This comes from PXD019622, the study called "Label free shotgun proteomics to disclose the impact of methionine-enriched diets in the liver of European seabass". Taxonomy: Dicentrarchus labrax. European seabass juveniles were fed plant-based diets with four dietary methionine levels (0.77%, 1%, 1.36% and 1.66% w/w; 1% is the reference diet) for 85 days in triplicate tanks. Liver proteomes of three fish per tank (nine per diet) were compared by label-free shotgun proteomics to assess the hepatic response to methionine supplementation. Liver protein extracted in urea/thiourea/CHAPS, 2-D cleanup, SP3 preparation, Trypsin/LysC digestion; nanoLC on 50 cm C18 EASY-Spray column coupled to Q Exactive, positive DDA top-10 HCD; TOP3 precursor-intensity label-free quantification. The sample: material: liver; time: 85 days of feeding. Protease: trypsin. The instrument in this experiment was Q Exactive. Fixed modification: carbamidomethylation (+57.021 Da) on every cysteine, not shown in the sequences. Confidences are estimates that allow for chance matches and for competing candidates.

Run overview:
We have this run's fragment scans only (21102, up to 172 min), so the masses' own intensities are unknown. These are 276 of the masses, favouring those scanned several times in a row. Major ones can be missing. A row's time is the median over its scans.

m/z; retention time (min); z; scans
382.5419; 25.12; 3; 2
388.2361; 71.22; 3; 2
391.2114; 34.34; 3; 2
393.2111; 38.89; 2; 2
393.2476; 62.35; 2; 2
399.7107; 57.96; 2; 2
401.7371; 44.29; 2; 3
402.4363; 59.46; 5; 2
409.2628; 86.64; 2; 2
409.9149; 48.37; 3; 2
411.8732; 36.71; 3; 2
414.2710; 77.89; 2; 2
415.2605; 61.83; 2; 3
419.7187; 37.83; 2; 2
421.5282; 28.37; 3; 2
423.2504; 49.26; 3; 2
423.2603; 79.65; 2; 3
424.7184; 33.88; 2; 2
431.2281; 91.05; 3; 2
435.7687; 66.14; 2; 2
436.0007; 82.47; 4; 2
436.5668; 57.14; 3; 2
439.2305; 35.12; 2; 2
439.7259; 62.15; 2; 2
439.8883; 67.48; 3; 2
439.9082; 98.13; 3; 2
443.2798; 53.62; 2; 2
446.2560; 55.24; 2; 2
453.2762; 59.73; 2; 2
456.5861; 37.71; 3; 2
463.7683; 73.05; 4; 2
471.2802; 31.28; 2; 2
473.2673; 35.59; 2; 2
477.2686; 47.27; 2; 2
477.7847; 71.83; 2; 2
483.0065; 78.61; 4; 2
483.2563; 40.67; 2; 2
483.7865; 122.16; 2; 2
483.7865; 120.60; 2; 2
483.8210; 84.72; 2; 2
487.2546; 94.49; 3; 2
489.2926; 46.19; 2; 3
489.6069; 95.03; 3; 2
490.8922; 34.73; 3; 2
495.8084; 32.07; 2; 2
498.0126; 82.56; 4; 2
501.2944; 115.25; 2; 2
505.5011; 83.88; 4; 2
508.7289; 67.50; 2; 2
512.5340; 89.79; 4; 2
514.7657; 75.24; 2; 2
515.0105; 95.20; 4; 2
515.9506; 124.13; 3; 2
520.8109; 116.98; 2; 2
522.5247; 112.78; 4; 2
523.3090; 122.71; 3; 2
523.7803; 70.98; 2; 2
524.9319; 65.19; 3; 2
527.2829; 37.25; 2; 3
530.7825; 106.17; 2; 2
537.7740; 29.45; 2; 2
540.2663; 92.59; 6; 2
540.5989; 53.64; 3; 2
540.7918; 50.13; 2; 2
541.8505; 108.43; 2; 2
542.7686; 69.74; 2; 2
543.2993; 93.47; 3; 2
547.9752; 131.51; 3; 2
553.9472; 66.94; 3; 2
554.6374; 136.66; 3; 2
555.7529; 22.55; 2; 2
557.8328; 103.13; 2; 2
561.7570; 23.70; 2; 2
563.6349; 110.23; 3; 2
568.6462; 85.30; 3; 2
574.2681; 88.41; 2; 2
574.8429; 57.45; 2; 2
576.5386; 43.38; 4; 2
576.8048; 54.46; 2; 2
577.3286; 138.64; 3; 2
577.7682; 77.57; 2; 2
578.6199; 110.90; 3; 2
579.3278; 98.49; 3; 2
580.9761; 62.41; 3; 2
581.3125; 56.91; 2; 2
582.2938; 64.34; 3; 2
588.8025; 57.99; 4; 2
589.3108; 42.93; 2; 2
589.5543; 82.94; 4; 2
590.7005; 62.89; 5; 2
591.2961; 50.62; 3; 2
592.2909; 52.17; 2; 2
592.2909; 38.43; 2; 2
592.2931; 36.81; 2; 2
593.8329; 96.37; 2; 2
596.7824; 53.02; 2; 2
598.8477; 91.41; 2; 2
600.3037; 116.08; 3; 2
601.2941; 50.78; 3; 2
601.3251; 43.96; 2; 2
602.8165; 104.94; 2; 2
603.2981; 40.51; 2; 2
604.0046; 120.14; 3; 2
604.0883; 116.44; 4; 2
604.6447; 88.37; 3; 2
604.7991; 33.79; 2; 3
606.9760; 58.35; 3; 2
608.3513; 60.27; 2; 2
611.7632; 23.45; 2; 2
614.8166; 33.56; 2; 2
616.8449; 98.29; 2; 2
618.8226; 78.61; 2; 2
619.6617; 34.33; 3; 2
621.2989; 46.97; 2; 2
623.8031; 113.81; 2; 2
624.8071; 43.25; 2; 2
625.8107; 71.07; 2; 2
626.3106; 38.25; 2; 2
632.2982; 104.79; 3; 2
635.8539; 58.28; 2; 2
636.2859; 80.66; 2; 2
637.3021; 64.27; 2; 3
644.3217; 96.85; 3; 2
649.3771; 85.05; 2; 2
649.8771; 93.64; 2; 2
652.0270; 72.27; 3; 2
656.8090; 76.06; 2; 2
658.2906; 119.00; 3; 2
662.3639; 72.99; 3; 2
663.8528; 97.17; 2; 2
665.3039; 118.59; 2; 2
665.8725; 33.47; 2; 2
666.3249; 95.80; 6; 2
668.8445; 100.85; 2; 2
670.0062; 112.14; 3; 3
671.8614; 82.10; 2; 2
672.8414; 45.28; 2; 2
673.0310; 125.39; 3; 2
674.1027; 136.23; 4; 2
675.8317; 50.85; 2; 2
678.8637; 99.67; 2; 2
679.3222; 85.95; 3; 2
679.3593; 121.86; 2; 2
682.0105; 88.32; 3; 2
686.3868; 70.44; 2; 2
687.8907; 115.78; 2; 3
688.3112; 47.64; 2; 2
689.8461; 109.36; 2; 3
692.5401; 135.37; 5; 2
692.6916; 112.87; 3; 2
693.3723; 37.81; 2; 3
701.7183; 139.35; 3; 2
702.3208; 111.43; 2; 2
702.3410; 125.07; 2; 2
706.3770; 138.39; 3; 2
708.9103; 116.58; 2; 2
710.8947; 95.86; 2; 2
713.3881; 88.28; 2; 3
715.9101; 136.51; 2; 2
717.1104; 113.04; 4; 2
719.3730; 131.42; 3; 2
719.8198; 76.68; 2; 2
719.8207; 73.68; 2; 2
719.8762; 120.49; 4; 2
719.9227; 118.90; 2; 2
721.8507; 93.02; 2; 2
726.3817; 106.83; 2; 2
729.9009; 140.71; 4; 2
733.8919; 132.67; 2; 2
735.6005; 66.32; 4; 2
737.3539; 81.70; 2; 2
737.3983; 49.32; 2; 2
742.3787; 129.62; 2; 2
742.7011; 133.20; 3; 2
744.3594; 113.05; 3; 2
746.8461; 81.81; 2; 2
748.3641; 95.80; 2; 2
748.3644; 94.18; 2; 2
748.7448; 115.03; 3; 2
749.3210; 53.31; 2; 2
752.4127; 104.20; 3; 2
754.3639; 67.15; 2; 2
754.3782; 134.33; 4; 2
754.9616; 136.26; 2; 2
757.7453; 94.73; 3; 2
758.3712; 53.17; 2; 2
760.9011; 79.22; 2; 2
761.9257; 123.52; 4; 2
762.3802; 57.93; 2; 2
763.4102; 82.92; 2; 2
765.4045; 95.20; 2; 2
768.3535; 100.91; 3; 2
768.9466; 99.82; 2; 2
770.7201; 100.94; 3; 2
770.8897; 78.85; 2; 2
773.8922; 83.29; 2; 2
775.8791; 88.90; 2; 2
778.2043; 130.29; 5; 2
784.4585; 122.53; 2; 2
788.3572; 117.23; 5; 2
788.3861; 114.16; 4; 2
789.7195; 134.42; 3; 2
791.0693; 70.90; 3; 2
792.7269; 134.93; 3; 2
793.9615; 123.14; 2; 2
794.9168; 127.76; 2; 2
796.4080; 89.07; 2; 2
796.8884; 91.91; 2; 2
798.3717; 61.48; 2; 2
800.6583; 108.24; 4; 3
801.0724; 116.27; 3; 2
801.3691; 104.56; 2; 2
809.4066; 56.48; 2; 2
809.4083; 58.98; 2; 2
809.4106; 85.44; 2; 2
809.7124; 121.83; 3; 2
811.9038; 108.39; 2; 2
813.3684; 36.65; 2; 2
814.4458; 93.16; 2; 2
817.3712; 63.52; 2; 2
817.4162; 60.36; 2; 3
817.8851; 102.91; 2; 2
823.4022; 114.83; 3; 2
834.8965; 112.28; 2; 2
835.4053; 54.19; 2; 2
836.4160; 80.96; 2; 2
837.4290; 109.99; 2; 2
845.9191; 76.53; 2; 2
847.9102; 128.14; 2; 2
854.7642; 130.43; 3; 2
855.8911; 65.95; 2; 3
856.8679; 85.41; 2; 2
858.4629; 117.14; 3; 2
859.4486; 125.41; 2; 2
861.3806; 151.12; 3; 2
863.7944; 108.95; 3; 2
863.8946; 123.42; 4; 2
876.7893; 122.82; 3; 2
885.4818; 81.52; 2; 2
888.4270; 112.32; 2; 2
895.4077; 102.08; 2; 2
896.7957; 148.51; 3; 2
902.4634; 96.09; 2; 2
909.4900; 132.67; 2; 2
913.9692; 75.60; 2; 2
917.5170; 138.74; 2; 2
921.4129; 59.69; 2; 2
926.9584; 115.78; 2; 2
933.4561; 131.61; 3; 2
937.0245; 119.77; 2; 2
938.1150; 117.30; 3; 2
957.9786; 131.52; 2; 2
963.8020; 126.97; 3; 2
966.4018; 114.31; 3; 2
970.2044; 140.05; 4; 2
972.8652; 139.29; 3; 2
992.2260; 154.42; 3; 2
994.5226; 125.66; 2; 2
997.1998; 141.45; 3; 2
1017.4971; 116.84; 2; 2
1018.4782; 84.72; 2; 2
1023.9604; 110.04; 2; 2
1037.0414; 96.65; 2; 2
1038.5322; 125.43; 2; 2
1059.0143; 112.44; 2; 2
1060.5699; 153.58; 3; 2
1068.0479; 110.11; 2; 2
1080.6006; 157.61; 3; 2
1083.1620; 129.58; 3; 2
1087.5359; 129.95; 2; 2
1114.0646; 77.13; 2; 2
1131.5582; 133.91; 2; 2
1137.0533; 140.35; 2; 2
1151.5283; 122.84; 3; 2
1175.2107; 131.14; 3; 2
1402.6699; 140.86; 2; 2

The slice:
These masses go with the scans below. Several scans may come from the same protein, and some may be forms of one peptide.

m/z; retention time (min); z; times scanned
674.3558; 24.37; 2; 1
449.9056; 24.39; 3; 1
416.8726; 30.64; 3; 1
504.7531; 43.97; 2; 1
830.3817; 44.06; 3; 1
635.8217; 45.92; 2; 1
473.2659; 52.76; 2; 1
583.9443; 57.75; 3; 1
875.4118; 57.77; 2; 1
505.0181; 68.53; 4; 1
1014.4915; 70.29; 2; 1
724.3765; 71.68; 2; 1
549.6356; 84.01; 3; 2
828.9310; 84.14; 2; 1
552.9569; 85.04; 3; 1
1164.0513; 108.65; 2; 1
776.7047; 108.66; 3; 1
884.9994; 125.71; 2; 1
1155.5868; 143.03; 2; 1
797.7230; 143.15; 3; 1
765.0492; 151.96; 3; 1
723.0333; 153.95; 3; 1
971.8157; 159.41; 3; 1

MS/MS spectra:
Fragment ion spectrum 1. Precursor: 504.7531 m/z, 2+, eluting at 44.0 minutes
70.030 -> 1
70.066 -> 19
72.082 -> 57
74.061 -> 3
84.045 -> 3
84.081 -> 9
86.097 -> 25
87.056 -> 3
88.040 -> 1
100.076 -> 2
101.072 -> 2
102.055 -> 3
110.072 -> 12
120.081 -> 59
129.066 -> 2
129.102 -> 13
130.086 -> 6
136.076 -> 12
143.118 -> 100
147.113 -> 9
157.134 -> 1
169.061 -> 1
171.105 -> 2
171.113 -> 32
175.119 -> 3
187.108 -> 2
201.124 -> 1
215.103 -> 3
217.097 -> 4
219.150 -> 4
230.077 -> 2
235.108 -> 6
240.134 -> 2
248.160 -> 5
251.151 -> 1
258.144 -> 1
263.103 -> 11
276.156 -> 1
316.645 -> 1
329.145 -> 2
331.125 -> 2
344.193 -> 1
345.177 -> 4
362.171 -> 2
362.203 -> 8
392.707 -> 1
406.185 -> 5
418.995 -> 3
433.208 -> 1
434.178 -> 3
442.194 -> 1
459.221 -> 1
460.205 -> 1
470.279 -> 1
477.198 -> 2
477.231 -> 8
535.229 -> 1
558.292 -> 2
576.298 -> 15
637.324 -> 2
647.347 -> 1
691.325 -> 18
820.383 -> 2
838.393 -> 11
Peptide: AVFDVDNTK
Chance of being right: 99%
Identified fragments: y1 at 147.113 | y2 at 248.160 | y3 at 362.203 | y4 at 477.231 | y5 at 576.298 | y6 at 691.325 | y7 at 838.393 | b2 at 171.113 | b4 at 433.208 | y1-H2O at 129.102 | y1-NH3 at 130.086 | y3-H2O at 344.193 | y3-NH3 at 345.177 | y4-H2O at 459.221 | y4-NH3 at 460.205 | y5-H2O at 558.292 | y7-H2O at 820.383 | a2 at 143.118 | internal DV-CO at 187.108 | internal DV at 215.103 | internal DN at 230.077 | internal FD-CO at 235.108 | internal FD at 263.103 | internal VDN at 329.145 | internal DNT at 331.125 | internal VFD at 362.171 | internal FDVD at 477.198 | imm(V) at 72.082 | imm(T) at 74.061 | imm(K-NH3) at 84.081 | imm(N) at 87.056 | imm(D) at 88.040 | imm(F) at 120.081

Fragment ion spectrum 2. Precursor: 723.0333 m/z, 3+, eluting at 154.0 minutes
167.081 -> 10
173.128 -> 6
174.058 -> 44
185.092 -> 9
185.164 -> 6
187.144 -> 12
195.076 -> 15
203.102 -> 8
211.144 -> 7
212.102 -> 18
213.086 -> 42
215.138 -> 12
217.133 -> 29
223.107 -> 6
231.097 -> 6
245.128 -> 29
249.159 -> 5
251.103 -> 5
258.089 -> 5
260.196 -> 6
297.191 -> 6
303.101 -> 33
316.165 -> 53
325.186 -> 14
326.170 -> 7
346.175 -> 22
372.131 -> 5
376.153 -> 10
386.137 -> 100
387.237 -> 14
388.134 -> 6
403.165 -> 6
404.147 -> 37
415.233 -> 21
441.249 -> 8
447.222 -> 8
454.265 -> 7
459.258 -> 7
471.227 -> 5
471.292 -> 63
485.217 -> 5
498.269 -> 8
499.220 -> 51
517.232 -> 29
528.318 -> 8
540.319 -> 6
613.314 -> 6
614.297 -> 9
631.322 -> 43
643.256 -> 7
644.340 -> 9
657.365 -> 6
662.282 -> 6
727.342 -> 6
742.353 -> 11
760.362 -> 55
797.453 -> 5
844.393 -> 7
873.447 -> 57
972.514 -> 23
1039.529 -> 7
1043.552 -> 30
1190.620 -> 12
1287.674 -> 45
Peptide: (+42.01)-METLYSIPFAVLECPNIK
Chance of being right: 99%
Identified fragments: y2 at 260.196 | y4 at 471.292 | y5 at 631.322 | y5^2 at 316.165 | y6 at 760.362 | y7 at 873.447 | y8 at 972.514 | y9 at 1043.552 | y10 at 1190.620 | y11 at 1287.674 | y11^2 at 644.340 | b1 at 174.058 | b2 at 303.101 | b3 at 404.147 | b4 at 517.232 | y4-NH3 at 454.265 | y5-NH3 at 614.297 | y6-H2O at 742.353 | b3-H2O at 386.137 | b4-H2O at 499.220 | b5-H2O at 662.282 | a3 at 376.153 | internal TL-CO at 187.144 | internal ET-CO at 203.102 | internal IP at 211.144 | internal PN at 212.102 | internal ET-H2O at 213.086 | internal TL at 215.138 | internal PF-CO at 217.133 | internal YS-CO at 223.107 | internal ET at 231.097 | internal PF at 245.128 | internal YS at 251.103 | internal CP at 258.089 | internal PNI at 325.186 | internal CPN at 372.131 | internal LEC at 403.165 | internal PFAV at 415.233 | internal CPNI at 485.217 | internal PFAVL at 528.318

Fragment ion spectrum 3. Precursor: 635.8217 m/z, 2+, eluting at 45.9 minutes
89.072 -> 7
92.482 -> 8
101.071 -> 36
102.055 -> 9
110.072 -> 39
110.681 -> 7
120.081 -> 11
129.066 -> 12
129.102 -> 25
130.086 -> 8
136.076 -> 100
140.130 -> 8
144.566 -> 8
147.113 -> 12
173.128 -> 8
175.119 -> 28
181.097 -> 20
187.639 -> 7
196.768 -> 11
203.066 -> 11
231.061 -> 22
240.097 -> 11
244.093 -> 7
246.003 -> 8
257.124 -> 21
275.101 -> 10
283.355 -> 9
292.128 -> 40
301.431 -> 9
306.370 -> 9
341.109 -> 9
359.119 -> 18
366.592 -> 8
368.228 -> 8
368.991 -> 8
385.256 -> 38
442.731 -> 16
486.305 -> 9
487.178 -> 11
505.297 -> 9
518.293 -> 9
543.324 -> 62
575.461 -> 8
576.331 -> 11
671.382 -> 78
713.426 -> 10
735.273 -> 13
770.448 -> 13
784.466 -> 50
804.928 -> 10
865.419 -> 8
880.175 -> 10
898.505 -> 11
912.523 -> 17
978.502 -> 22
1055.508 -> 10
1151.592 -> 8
Peptide: DDQQLQGTPLR
Chance of being right: 99%
Identified fragments: y1 at 175.119 | y3 at 385.256 | y4 at 486.305 | y5 at 543.324 | y6 at 671.382 | y7 at 784.466 | y8 at 912.523 | b2 at 231.061 | b3 at 359.119 | b4 at 487.178 | y3-NH3 at 368.228 | b3-H2O at 341.109 | a2 at 203.066 | imm(Q) at 101.071

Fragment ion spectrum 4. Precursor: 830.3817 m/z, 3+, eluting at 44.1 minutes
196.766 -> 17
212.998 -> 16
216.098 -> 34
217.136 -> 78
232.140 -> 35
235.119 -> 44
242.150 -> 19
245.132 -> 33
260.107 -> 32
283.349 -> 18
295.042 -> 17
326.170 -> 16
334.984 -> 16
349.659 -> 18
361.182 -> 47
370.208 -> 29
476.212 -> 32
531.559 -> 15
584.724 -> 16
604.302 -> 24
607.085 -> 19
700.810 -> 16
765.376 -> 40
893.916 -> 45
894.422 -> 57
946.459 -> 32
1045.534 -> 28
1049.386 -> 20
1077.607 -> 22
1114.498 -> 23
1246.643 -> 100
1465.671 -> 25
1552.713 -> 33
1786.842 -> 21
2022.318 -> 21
Peptide: IMQNTDPHSQEYVDNLKDEGR
Chance of being right: 99%
Identified fragments: y2 at 232.140 | y3 at 361.182 | y4 at 476.212 | y5 at 604.302 | y8 at 946.459 | y9 at 1045.534 | y12 at 1465.671 | y13 at 1552.713 | y15 at 1786.842 | y15^2 at 893.916 | b2 at 245.132 | y19-NH3^2 at 1114.498 | a2 at 217.136 | internal NT at 216.098 | internal PH at 235.119 | internal MQ at 260.107 | y15^2 13C at 894.422

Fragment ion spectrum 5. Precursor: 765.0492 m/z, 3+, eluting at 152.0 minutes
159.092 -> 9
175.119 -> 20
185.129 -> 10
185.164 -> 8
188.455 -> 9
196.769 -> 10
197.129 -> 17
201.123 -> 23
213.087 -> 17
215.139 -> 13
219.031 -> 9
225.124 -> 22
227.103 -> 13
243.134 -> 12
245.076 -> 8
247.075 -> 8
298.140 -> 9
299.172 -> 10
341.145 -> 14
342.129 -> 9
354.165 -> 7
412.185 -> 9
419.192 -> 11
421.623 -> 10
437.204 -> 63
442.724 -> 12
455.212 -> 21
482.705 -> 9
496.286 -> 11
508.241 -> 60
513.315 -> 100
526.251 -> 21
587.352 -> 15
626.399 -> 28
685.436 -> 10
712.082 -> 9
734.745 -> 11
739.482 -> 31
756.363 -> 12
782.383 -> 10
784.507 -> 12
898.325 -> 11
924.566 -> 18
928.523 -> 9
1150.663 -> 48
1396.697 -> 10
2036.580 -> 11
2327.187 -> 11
Peptide: (-17.03)-QLETALEEMDPENALLPAGLR
Chance of being right: 99%
Identified fragments: y1 at 175.119 | y5 at 513.315 | y6 at 626.399 | y7 at 739.482 | y9 at 924.566 | y11 at 1150.663 | b2 at 225.124 | b3 at 354.165 | b4 at 455.212 | b5 at 526.251 | y5-NH3 at 496.286 | b4-H2O at 437.204 | b5-H2O at 508.241 | a2 at 197.129 | internal AL at 185.129 | internal DP at 213.087 | internal LE-CO at 215.139 | internal PE at 227.103 | internal LE at 243.134 | internal MD at 247.075 | internal NAL at 299.172 | internal PEN at 341.145 | internal DPE at 342.129 | internal PENA at 412.185

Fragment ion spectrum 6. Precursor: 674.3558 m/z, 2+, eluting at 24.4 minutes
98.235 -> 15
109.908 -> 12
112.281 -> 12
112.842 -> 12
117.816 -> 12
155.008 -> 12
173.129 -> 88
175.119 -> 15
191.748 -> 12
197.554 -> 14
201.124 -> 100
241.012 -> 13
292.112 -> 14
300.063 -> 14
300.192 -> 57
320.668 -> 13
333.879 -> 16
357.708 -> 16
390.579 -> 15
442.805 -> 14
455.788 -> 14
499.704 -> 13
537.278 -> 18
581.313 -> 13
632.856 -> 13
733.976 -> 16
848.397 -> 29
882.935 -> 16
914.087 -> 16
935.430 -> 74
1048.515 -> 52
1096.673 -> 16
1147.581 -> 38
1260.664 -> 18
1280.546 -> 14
Peptide: TVVLSSSHAYQR
Chance of being right: 99%
Identified fragments: y1 at 175.119 | y4 at 537.278 | y7 at 848.397 | y8 at 935.430 | y9 at 1048.515 | y10 at 1147.581 | b2 at 201.124 | b3 at 300.192 | a2 at 173.129

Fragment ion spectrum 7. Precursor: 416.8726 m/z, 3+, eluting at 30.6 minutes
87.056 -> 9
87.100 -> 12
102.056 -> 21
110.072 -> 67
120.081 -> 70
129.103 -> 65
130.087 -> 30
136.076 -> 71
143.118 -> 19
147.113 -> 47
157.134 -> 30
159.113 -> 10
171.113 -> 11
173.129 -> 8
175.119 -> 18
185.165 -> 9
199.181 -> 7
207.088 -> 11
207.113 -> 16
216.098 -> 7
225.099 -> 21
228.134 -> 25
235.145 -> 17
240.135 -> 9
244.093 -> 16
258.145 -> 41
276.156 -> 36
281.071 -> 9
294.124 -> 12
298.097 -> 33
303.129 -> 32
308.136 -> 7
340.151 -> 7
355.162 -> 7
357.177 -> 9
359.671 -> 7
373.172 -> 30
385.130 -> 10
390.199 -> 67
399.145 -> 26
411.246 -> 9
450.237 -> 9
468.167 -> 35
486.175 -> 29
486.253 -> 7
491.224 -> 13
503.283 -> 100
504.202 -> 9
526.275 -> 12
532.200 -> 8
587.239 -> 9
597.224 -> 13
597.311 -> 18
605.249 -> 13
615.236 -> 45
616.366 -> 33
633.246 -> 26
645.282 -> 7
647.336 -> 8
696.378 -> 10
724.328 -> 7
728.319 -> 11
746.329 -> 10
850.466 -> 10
Peptide: TCHSFIINEK
Chance of being right: 99%
Identified fragments: y1 at 147.113 | y2 at 276.156 | y3 at 390.199 | y4 at 503.283 | y5 at 616.366 | y7 at 850.466 | b3 at 399.145 | b4 at 486.175 | b5 at 633.246 | b6 at 746.329 | y1-H2O at 129.103 | y1-NH3 at 130.087 | y2-H2O at 258.145 | y3-NH3 at 373.172 | y4-NH3 at 486.253 | b4-H2O at 468.167 | b5-H2O at 615.236 | b6-H2O at 728.319 | a5 at 605.249 | internal HS-H2O at 207.088 | internal NE-CO at 216.098 | internal HS at 225.099 | internal IN at 228.134 | internal NE at 244.093 | internal CH at 298.097 | internal INE at 357.177 | internal CHS at 385.130 | internal CHSF at 532.200 | imm(N) at 87.056 | imm(E) at 102.056 | imm(H) at 110.072 | imm(F) at 120.081

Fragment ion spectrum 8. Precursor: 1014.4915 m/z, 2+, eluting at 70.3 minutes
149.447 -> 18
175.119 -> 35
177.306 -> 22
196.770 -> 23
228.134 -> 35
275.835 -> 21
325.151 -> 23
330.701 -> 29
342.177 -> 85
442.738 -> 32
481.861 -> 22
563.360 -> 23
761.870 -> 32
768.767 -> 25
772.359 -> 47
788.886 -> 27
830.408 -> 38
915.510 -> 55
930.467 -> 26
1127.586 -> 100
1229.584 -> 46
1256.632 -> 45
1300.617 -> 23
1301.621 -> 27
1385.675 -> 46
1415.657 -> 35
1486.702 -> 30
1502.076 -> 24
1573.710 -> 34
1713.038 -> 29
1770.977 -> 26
Peptide: INNLSADAGNEVNNELANR
Chance of being right: 99%
Identified fragments: y1 at 175.119 | y7 at 830.408 | y11 at 1229.584 | y12 at 1300.617 | y13 at 1415.657 | y14 at 1486.702 | y15 at 1573.710 | b2 at 228.134 | b3 at 342.177 | b3-NH3 at 325.151 | y12 13C at 1301.621

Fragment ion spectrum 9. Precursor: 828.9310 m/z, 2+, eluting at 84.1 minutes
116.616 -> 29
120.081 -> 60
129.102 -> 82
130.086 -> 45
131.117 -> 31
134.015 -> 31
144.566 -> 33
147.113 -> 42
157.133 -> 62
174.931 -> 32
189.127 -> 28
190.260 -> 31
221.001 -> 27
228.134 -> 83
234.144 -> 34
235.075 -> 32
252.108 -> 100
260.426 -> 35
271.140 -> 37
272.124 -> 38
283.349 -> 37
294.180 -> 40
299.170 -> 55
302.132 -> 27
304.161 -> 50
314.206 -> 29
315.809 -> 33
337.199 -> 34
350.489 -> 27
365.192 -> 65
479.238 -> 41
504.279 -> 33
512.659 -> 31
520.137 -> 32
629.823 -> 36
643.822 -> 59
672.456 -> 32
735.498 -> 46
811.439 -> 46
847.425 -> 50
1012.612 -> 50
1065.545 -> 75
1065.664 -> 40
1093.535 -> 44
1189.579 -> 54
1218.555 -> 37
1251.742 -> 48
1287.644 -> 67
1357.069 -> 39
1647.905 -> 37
Peptide: GGHINLTMLGAMQVSK
Chance of being right: 90%
Identified fragments: y1 at 147.113 | y2 at 234.144 | b3 at 252.108 | b4 at 365.192 | b5 at 479.238 | b11 at 1065.545 | y1-H2O at 129.102 | y1-NH3 at 130.086 | a4 at 337.199

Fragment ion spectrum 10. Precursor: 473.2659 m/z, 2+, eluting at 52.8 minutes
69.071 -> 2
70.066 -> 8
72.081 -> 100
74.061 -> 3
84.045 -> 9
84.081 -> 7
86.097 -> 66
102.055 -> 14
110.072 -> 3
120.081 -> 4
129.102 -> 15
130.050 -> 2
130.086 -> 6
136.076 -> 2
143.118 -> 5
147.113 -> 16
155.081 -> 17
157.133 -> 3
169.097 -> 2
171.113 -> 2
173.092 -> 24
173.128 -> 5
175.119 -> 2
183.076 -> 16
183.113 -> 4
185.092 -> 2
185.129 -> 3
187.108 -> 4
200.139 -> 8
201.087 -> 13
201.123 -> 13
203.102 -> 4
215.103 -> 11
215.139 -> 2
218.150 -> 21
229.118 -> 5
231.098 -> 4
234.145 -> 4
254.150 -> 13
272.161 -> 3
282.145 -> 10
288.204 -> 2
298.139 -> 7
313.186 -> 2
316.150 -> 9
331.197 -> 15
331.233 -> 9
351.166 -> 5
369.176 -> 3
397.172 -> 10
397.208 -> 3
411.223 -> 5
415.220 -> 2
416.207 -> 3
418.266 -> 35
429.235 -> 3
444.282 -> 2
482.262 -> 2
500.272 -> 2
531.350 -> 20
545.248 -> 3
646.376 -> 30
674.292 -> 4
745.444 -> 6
Peptide: EAVDISLAK
Chance of being right: 99%
Identified fragments: y1 at 147.113 | y2 at 218.150 | y3 at 331.233 | y4 at 418.266 | y5 at 531.350 | y6 at 646.376 | y7 at 745.444 | b2 at 201.087 | y1-H2O at 129.102 | y1-NH3 at 130.086 | y2-H2O at 200.139 | y2-NH3 at 201.123 | b2-H2O at 183.076 | b3-H2O at 282.145 | b4-H2O at 397.172 | a1 at 102.055 | a2 at 173.092 | a3 at 272.161 | internal AV-CO at 143.118 | internal LA-CO at 157.133 | internal AV at 171.113 | internal LA at 185.129 | internal VD-CO at 187.108 | internal VD at 215.103 | internal DI at 229.118 | internal DIS-H2O at 298.139 | internal DIS at 316.150 | internal VDIS at 415.220 | internal DISL at 429.235 | imm(V) at 72.081 | imm(E-H2O) at 84.045 | imm(K-NH3) at 84.081 | imm(L/I) at 86.097
Likely interfering peptide: RVCEEIAIIPSK/3 at m/z 472.26, with y2 at 234.145 | y3 at 331.197 | b3 at 416.207 | y4 at 444.282 | b4 at 545.248 | b5 at 674.292

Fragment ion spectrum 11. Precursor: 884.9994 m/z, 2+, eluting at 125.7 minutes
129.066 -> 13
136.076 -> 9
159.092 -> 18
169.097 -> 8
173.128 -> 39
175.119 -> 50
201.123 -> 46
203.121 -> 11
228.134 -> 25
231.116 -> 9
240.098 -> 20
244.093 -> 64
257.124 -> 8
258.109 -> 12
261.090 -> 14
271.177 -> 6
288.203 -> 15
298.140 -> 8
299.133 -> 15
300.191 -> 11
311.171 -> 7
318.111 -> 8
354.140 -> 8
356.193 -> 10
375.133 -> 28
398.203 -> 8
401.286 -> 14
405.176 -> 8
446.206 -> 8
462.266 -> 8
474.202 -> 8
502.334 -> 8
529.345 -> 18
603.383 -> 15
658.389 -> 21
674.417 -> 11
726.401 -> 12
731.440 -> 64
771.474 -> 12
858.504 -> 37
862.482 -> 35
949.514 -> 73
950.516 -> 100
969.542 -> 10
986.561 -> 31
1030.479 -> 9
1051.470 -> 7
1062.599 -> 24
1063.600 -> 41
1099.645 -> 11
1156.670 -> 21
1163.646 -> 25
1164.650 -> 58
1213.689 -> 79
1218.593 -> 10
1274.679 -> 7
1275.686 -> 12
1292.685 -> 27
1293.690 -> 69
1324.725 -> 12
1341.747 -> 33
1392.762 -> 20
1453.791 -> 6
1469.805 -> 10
Peptide: SIVQQGGLQSIEQLIR
Chance of being right: 99%
Identified fragments: y1 at 175.119 | y2 at 288.203 | y3 at 401.286 | y4 at 529.345 | y5 at 658.389 | y6 at 771.474 | y7 at 858.504 | y8 at 986.561 | y9 at 1099.645 | y10 at 1156.670 | y11 at 1213.689 | y12 at 1341.747 | y13 at 1469.805 | b2 at 201.123 | b3 at 300.191 | y2-NH3 at 271.177 | y8-NH3 at 969.542 | y12-NH3 at 1324.725 | y13-H2O^2 at 726.401 | a2 at 173.128 | internal GGL at 228.134 | internal VQQ at 356.193

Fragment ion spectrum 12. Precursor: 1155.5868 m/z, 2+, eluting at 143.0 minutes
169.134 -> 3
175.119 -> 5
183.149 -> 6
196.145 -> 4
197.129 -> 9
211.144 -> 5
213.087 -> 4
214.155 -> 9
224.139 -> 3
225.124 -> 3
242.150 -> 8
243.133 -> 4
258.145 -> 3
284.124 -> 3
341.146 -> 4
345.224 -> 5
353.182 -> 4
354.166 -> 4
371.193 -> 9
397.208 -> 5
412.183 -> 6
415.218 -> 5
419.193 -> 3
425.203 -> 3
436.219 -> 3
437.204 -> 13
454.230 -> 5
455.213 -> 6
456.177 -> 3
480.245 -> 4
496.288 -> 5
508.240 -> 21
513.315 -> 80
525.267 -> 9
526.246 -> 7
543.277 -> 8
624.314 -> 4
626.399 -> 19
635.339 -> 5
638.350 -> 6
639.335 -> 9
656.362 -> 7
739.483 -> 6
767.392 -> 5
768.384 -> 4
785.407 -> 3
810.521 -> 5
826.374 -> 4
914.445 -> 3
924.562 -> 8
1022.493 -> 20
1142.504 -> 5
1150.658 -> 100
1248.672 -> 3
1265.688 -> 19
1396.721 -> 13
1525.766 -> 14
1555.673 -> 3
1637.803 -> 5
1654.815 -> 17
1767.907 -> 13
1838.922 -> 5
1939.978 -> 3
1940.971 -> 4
Compared with scan 5, this peptide measures about 17.03 Da heavier. The peaks in common include scan 5's y1, y5, y6, y7, y9 and y11. Shifted by that mass: that scan's b2 to 242.150, b3 to 371.193, b5 to 543.277.
Peptide: QLETALEEMDPENALLPAGLR
Chance of being right: 99%
Identified fragments: y1 at 175.119 | y3 at 345.224 | y5 at 513.315 | y6 at 626.399 | y7 at 739.483 | y8 at 810.521 | y9 at 924.562 | y11 at 1150.658 | y12 at 1265.688 | y13 at 1396.721 | y14 at 1525.766 | y15 at 1654.815 | y16 at 1767.907 | y17 at 1838.922 | y18 at 1939.978 | b2 at 242.150 | b3 at 371.193 | b5 at 543.277 | b6 at 656.362 | b7 at 785.407 | b8 at 914.445 | y5-NH3 at 496.288 | b2-H2O at 224.139 | b2-NH3 at 225.124 | b3-H2O at 353.182 | b3-NH3 at 354.166 | b4-H2O at 454.230 | b4-NH3 at 455.213 | b5-H2O at 525.267 | b5-NH3 at 526.246 | b6-H2O at 638.350 | b6-NH3 at 639.335 | b7-H2O at 767.392 | b7-NH3 at 768.384 | b10-H2O at 1142.504 | a2 at 214.155 | internal LP-CO at 183.149 | internal LP at 211.144 | internal DP at 213.087 | internal LE at 243.133 | internal PEN at 341.146 | internal PENA at 412.183 | internal LETA at 415.218 | y18 13C at 1940.971

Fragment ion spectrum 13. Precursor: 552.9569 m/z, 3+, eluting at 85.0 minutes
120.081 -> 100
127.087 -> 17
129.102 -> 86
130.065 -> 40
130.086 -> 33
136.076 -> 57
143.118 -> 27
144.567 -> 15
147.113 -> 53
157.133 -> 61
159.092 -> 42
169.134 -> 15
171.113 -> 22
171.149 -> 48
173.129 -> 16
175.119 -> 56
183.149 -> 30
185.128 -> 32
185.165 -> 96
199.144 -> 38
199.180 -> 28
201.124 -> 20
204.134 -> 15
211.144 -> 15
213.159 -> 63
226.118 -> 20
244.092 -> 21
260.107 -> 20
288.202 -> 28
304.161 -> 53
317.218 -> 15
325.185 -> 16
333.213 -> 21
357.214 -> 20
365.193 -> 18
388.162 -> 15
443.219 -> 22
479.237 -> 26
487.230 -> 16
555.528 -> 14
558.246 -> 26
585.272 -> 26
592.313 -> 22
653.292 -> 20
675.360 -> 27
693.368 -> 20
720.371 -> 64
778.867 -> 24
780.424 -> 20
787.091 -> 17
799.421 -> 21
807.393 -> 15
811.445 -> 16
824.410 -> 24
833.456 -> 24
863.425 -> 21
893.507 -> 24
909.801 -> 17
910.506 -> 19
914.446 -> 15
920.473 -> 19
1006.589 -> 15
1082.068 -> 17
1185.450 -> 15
The same neutral mass as scan 9, at another charge. The peaks in common include scan 9's b4, b5 and y1.
Peptide: GGHINLTMLGAMQVSK
Chance of being right: 99%
Identified fragments: y1 at 147.113 | y3 at 333.213 | y7 at 720.371 | y8 at 833.456 | b4 at 365.193 | b5 at 479.237 | b7 at 693.368 | b8 at 824.410 | y1-H2O at 129.102 | y1-NH3 at 130.086 | b7-H2O at 675.360 | b9-NH3 at 920.473

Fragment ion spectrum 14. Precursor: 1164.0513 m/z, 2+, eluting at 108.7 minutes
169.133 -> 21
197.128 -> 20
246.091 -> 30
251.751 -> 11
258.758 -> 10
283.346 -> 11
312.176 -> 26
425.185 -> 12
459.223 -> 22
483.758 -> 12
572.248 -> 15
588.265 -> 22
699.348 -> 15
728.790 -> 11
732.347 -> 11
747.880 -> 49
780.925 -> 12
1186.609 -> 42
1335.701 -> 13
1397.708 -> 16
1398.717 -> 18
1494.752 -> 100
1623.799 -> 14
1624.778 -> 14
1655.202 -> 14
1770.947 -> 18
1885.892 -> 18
Peptide: MNPVFDEPPNPTNVEETLQR
Chance of being right: 90%
Identified fragments: y10 at 1186.609 | y12 at 1397.708 | y12^2 at 699.348 | y13 at 1494.752 | y13^2 at 747.880 | y14 at 1623.799 | y16 at 1885.892 | b2 at 246.091 | b4-NH3 at 425.185 | b5-NH3 at 572.248 | internal PV-CO at 169.133 | internal PV at 197.128 | internal PVFD at 459.223 | internal PVFDE at 588.265 | y12 13C at 1398.717

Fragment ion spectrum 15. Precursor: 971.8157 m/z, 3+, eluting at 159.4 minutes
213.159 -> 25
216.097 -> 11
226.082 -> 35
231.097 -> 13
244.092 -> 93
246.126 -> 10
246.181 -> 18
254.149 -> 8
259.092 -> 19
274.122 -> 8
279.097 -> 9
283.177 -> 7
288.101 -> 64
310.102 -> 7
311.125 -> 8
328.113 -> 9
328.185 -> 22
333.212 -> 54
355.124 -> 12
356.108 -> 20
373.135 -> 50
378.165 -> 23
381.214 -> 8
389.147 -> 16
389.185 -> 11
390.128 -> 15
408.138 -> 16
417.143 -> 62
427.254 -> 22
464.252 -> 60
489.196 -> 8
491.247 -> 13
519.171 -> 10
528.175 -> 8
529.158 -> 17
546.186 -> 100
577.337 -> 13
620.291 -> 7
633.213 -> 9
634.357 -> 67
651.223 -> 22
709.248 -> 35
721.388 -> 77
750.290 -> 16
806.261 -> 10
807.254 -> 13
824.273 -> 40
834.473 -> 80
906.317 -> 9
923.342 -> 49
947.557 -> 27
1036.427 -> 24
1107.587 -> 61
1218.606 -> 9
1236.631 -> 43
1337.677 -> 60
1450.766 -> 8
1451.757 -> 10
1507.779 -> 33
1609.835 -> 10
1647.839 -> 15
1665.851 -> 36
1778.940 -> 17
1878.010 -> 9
Peptide: unknown

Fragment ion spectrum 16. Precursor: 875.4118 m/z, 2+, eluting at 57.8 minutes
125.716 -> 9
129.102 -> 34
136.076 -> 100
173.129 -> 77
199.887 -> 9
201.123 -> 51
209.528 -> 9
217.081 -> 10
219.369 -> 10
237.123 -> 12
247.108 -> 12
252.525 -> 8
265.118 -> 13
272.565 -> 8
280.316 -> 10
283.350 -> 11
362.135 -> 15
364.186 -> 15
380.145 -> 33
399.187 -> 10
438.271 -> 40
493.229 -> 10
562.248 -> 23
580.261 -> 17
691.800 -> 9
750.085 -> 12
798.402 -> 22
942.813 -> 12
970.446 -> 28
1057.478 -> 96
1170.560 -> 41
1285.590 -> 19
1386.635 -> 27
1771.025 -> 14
Peptide: SLYTDISGDTSGDYKK
Chance of being right: 99%
Identified fragments: y3 at 438.271 | y7 at 798.402 | y9 at 970.446 | y10 at 1057.478 | y11 at 1170.560 | y12 at 1285.590 | y13 at 1386.635 | b2 at 201.123 | b3 at 364.186 | b5 at 580.261 | y1-H2O at 129.102 | b5-H2O at 562.248 | a2 at 173.129 | internal TD at 217.081 | internal YT-CO at 237.123 | internal YT-H2O at 247.108 | internal YT at 265.118 | internal YTD-H2O at 362.135 | internal YTD at 380.145 | internal LYTD at 493.229 | imm(Y) at 136.076

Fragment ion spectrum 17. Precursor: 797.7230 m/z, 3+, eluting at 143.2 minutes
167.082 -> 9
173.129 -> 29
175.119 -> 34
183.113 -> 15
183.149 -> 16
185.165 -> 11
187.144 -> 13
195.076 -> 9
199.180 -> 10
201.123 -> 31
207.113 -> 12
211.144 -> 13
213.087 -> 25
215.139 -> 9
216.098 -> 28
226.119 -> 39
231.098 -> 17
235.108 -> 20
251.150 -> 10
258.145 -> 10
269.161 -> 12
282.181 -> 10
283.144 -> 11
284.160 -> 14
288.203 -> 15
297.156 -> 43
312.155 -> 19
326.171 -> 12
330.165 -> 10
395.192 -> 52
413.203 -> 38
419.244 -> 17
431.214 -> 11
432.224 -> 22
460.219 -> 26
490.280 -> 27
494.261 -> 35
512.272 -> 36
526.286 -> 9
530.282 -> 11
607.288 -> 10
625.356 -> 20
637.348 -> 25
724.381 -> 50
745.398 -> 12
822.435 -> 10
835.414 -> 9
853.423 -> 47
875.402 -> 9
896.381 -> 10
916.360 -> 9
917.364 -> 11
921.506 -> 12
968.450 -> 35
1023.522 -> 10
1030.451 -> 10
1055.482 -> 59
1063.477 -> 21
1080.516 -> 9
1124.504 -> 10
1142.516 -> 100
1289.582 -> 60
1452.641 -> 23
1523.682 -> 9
Peptide: ETVTVLPGAAYFSSDESFAMIR
Chance of being right: 99%
Identified fragments: y1 at 175.119 | y2 at 288.203 | y3 at 419.244 | y4 at 490.280 | y5 at 637.348 | y6 at 724.381 | y7 at 853.423 | y8 at 968.450 | y9 at 1055.482 | y10 at 1142.516 | y11 at 1289.582 | y12 at 1452.641 | y13 at 1523.682 | b2 at 231.098 | b3 at 330.165 | b4 at 431.214 | b5 at 530.282 | y7-H2O at 835.414 | y10-H2O at 1124.504 | b2-H2O at 213.087 | b3-H2O at 312.155 | b4-H2O at 413.203 | b5-H2O at 512.272 | b6-H2O at 625.356 | b10-H2O at 921.506 | internal TV-CO at 173.129 | internal TV-H2O at 183.113 | internal LP-CO at 183.149 | internal TV at 201.123 | internal AY-CO at 207.113 | internal LP at 211.144 | internal PGA at 226.119 | internal AY at 235.108 | internal PGAA at 297.156 | internal PGAAY at 460.219 | internal PGAAYF at 607.288

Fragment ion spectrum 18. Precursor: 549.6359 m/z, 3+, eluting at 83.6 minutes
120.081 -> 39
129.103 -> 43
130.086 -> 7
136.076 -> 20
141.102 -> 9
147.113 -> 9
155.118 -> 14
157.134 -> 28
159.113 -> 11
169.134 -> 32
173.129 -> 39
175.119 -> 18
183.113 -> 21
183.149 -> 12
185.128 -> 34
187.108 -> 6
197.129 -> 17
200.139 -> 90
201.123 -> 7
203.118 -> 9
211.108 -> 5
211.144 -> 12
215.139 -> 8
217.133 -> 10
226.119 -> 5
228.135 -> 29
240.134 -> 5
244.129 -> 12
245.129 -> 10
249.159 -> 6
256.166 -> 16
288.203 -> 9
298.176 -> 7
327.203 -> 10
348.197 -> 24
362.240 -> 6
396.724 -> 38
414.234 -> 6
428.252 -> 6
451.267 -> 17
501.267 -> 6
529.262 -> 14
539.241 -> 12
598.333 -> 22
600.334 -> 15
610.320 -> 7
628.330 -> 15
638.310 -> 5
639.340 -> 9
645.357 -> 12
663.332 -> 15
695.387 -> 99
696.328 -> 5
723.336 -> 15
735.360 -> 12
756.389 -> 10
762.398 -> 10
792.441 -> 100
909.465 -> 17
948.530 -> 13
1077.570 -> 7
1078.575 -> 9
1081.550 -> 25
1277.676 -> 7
Peptide: NIVDKEGVPPFYIR
Chance of being right: 99%
Identified fragments: y1 at 175.119 | y2 at 288.203 | y3 at 451.267 | y4 at 598.333 | y5 at 695.387 | y5^2 at 348.197 | y6 at 792.441 | y6^2 at 396.724 | y8 at 948.530 | y9 at 1077.570 | b2 at 228.135 | b3 at 327.203 | b7 at 756.389 | b2-NH3 at 211.108 | a2 at 200.139 | internal VP-CO at 169.134 | internal VP at 197.129 | internal PF-CO at 217.133 | internal DK at 244.129 | internal PF at 245.129 | internal KEGV at 414.234 | imm(F) at 120.081 | imm(Y) at 136.076 | y9 13C at 1078.575

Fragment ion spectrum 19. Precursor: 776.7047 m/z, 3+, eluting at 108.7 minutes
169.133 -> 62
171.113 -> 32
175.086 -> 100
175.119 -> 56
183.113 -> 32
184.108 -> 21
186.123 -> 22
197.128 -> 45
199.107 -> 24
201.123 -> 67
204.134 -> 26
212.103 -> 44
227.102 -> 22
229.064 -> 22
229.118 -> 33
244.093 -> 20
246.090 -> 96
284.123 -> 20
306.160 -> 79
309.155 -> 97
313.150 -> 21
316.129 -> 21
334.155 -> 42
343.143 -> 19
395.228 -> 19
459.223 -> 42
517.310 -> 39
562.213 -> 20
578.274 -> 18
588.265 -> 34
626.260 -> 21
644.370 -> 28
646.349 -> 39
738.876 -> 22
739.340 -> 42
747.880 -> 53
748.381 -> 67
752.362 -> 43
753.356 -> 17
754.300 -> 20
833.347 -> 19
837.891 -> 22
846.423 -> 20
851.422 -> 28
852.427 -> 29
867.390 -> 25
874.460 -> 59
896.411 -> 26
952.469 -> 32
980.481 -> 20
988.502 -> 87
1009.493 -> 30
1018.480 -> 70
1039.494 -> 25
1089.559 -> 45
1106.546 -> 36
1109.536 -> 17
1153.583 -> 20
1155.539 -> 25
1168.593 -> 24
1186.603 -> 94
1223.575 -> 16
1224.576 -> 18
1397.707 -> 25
Peptide: MNPVFDEPPNPTNVEETLQR as its M+1 isotope
Chance of being right: 99%
Identified fragments: y1 at 175.119 | y4 at 517.310 | y5 at 646.349 | y7 at 874.460 | y8 at 988.502 | y9 at 1089.559 | y10 at 1186.603 | y12 at 1397.707 | y13^2 at 747.880 | b2 at 246.090 | b3 at 343.143 | b7 at 833.347 | y10-H2O at 1168.593 | y13-H2O^2 at 738.876 | b2-NH3 at 229.064 | internal PPN at 309.155 | internal NPT at 313.150 | internal PVFD at 459.223 | internal PVFDE at 588.265 | y13^2 13C at 748.381

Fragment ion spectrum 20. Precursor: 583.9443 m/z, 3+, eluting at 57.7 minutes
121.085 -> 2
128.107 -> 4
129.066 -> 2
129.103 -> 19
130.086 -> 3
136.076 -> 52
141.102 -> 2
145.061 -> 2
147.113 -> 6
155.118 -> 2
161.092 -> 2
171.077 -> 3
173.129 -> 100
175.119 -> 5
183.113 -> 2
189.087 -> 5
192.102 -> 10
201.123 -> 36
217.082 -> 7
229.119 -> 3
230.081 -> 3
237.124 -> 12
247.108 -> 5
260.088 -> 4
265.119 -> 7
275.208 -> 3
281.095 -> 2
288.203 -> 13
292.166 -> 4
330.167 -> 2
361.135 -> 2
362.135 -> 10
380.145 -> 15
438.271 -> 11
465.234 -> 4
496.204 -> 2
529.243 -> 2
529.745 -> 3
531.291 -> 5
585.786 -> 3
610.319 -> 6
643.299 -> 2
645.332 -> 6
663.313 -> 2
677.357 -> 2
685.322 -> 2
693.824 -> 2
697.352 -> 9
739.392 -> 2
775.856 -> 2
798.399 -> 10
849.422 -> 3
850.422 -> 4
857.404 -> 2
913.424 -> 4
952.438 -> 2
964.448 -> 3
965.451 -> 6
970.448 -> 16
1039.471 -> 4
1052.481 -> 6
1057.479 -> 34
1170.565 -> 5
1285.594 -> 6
The same neutral mass as scan 16, in a different charge state and at about the same time. Shared peaks include that scan's b2, y3, y7, y9, y10, y11 and y12.
Peptide: SLYTDISGDTSGDYKK
Chance of being right: 99%
Identified fragments: y1 at 147.113 | y2 at 275.208 | y3 at 438.271 | y5 at 610.319 | y6 at 697.352 | y7 at 798.399 | y8 at 913.424 | y9 at 970.448 | y10 at 1057.479 | y10^2 at 529.243 | y11 at 1170.565 | y11^2 at 585.786 | y12 at 1285.594 | y12^2 at 643.299 | y13^2 at 693.824 | b2 at 201.123 | b4 at 465.234 | y1-H2O at 129.103 | y1-NH3 at 130.086 | y10-H2O at 1039.471 | b2-H2O at 183.113 | a2 at 173.129 | internal SG at 145.061 | internal TS-CO at 161.092 | internal TS-H2O at 171.077 | internal TS at 189.087 | internal TD at 217.082 | internal DI at 229.119 | internal YT-CO at 237.124 | internal YT-H2O at 247.108 | internal SGD at 260.088 | internal YT at 265.119 | internal YK at 292.166 | internal TDI at 330.167 | internal SGDT at 361.135 | internal YTD-H2O at 362.135 | internal YTD at 380.145 | imm(Y) at 136.076 | y10^2 13C at 529.745

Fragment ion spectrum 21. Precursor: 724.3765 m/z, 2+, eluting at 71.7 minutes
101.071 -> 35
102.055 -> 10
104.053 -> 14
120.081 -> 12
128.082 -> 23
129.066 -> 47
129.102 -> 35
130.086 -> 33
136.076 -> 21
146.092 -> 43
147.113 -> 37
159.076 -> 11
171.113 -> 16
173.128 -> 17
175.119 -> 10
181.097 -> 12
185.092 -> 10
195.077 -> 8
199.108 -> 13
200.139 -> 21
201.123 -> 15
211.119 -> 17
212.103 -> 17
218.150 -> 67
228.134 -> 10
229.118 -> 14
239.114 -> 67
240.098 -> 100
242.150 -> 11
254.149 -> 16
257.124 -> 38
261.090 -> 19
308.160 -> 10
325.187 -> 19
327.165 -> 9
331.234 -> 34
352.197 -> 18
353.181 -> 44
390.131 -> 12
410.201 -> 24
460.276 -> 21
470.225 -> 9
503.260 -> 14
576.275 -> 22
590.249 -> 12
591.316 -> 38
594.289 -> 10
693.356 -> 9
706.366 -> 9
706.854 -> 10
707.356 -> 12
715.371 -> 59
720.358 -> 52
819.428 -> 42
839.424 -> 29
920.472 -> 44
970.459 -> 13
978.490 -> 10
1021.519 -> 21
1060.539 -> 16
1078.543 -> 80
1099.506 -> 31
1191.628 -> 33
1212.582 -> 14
Peptide: QQLGTTVEMEIAK
Chance of being right: 99%
Identified fragments: y1 at 147.113 | y2 at 218.150 | y3 at 331.234 | y4 at 460.276 | y5 at 591.316 | y6 at 720.358 | y7 at 819.428 | y8 at 920.472 | y9 at 1021.519 | y10 at 1078.543 | y11 at 1191.628 | b2 at 257.124 | y1-H2O at 129.102 | y1-NH3 at 130.086 | y2-H2O at 200.139 | y2-NH3 at 201.123 | y10-H2O at 1060.539 | b2-H2O at 239.114 | b2-NH3 at 240.098 | b3-H2O at 352.197 | b3-NH3 at 353.181 | b4-NH3 at 410.201 | b8-H2O at 839.424 | b9-H2O at 970.459 | b10-H2O at 1099.506 | b11-H2O at 1212.582 | a1 at 101.071 | prec-H2O^2 at 715.371 | internal GT at 159.076 | internal LG at 171.113 | internal VE at 229.118 | internal QL at 242.150 | internal EM at 261.090 | internal EME at 390.131 | imm(E) at 102.055 | imm(M) at 104.053

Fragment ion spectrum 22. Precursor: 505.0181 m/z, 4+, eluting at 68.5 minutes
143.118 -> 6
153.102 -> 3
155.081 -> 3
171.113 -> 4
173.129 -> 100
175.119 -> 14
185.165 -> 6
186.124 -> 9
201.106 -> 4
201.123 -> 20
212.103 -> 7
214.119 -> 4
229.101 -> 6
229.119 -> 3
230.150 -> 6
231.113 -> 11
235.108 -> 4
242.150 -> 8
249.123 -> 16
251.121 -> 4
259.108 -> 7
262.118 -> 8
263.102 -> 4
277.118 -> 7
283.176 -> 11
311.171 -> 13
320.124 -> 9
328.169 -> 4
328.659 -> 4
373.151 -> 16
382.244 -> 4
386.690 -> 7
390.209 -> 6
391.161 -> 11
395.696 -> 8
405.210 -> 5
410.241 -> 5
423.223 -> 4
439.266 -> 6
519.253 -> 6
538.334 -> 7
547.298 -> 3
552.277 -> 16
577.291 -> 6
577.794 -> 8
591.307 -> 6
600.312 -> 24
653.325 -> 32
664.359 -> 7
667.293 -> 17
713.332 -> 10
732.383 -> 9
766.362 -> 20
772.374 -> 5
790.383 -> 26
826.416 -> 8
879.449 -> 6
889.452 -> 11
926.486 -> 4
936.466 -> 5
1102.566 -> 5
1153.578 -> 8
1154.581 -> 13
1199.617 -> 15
Peptide: TVEFNVKPGGVVHTFTER
Chance of being right: 99%
Identified fragments: y1 at 175.119 | y3 at 405.210 | y4 at 552.277 | y5 at 653.325 | y6 at 790.383 | y6^2 at 395.696 | y7 at 889.452 | y10 at 1102.566 | y11 at 1199.617 | y11^2 at 600.312 | y12^2 at 664.359 | b2 at 201.123 | y6-H2O at 772.374 | y6-H2O^2 at 386.690 | y11-H2O^2 at 591.307 | a2 at 173.129 | internal PG at 155.081 | internal NV-CO at 186.124 | internal PGG at 212.103 | internal NV at 214.119 | internal VE at 229.119 | internal TF-H2O at 231.113 | internal TF at 249.123 | internal EF-H2O at 259.108 | internal FN at 262.118 | internal EF at 277.118 | internal KPG at 283.176 | internal PGGV at 311.171 | internal EFN-H2O at 373.151 | internal VKPG at 382.244 | internal EFN at 391.161 | internal PGGVV at 410.241 | internal NVKP at 439.266 | internal PGGVVH at 547.298
Likely interfering peptide: AGLVDEFEK/2 at m/z 504.26, with b3 at 242.150 | y3 at 423.223 | y5 at 667.293 | y6 at 766.362 | y7 at 879.449 | y8 at 936.466

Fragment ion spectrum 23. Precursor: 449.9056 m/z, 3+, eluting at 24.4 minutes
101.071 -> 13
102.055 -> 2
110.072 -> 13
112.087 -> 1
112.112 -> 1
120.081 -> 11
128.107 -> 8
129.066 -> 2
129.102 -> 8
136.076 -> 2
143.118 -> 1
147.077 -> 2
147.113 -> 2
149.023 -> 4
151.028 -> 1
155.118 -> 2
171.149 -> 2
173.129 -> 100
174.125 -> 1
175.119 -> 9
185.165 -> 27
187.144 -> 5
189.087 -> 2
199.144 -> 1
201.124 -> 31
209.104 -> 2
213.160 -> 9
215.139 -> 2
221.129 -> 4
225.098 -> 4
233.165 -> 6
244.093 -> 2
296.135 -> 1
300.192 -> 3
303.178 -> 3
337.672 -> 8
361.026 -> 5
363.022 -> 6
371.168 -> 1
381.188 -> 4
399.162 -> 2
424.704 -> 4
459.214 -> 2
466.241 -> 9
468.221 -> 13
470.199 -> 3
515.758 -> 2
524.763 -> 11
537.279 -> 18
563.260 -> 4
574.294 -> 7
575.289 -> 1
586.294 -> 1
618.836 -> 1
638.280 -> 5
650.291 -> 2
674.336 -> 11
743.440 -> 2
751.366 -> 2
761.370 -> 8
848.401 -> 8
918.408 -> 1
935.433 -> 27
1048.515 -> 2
The same neutral mass as scan 6, in a different charge state and at about the same time. Shared peaks include scan 6's b2, b3, y1, y4, y7, y8 and y9.
Peptide: TVVLSSSHAYQR
Chance of being right: 99%
Identified fragments: y1 at 175.119 | y2 at 303.178 | y3 at 466.241 | y4 at 537.279 | y5 at 674.336 | y5^2 at 337.672 | y6 at 761.370 | y6^2 at 381.188 | y7 at 848.401 | y7^2 at 424.704 | y8 at 935.433 | y8^2 at 468.221 | y9 at 1048.515 | y9^2 at 524.763 | y10^2 at 574.294 | b2 at 201.124 | b3 at 300.192 | y8-NH3 at 918.408 | y8-H2O^2 at 459.214 | y9-H2O^2 at 515.758 | a2 at 173.129 | internal VV-CO at 171.149 | internal VL-CO at 185.165 | internal VV at 199.144 | internal HA at 209.104 | internal VL at 213.160 | internal SH at 225.098 | internal SHA at 296.135 | internal SSSH at 399.162 | imm(Q) at 101.071 | imm(H) at 110.072 | imm(R-NH3) at 112.087 | imm(Y) at 136.076

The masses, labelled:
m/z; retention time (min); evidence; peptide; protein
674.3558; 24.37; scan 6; TVVLSSSHAYQR; psmg2
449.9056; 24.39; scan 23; TVVLSSSHAYQR; psmg2
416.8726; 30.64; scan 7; TCHSFIINEK; EIF3C
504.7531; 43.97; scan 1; AVFDVDNTK; oxct1a
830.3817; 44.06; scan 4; IMQNTDPHSQEYVDNLKDEGR; EIF3C
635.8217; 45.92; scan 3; DDQQLQGTPLR; psmg2
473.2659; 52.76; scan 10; EAVDISLAK; anxa11a
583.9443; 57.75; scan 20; SLYTDISGDTSGDYKK; anxa11a
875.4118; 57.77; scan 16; SLYTDISGDTSGDYKK; anxa11a
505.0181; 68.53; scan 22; TVEFNVKPGGVVHTFTER; mydgf
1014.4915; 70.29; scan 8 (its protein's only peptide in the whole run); INNLSADAGNEVNNELANR; CYRIA/CYRIB Rac1 binding domain-containing protein (A0A8C4E186) (rests on one peptide)
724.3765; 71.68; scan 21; QQLGTTVEMEIAK; tmod2
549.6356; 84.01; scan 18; NIVDKEGVPPFYIR; EIF3C
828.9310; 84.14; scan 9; GGHINLTMLGAMQVSK; oxct1a
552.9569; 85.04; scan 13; GGHINLTMLGAMQVSK; oxct1a
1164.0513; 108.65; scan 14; MNPVFDEPPNPTNVEETLQR; tmod2
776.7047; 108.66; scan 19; MNPVFDEPPNPTNVEETLQR as its M+1 isotope; tmod2
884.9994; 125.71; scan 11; SIVQQGGLQSIEQLIR; pdcd6ip
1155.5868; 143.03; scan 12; QLETALEEMDPENALLPAGLR; tmod2
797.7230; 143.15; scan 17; ETVTVLPGAAYFSSDESFAMIR; oxct1a
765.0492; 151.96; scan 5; (-17.03)-QLETALEEMDPENALLPAGLR; tmod2
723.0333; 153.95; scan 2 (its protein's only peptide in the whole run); (+42.01)-METLYSIPFAVLECPNIK; ostc (rests on one peptide)
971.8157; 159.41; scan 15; unknown; -

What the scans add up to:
- Scans 1, 9, 13 and 17: 3 peptides of Succinyl-CoA:3-ketoacid-coenzyme A transferase (oxct1a, A0A8C4H571). These scans cover residues 381-418 and 486-494 of its 530 residues.
- Scans 3, 6 and 23: 2 peptides of Proteasome assembly chaperone 2 (psmg2, A0A8C4DKF2). These scans cover residues 118-140 of its 262 residues.
- Scans 4, 7 and 18: 3 peptides of Eukaryotic translation initiation factor 3 subunit C (EIF3C, E6ZH39). These scans cover residues 94-107, 459-479 and 751-760 of its 938 residues.
- Scans 5, 12, 14, 19 and 21: 3 peptides of Tropomodulin 2 (tmod2, A0A8C4IL84). These scans cover residues 62-82, 199-218 and 321-333 of its 377 residues.
- Scans 10, 16 and 20: 2 peptides of Annexin (anxa11a, A0A8C4GN54). These scans cover residues 415-423 and 545-560 of its 570 residues.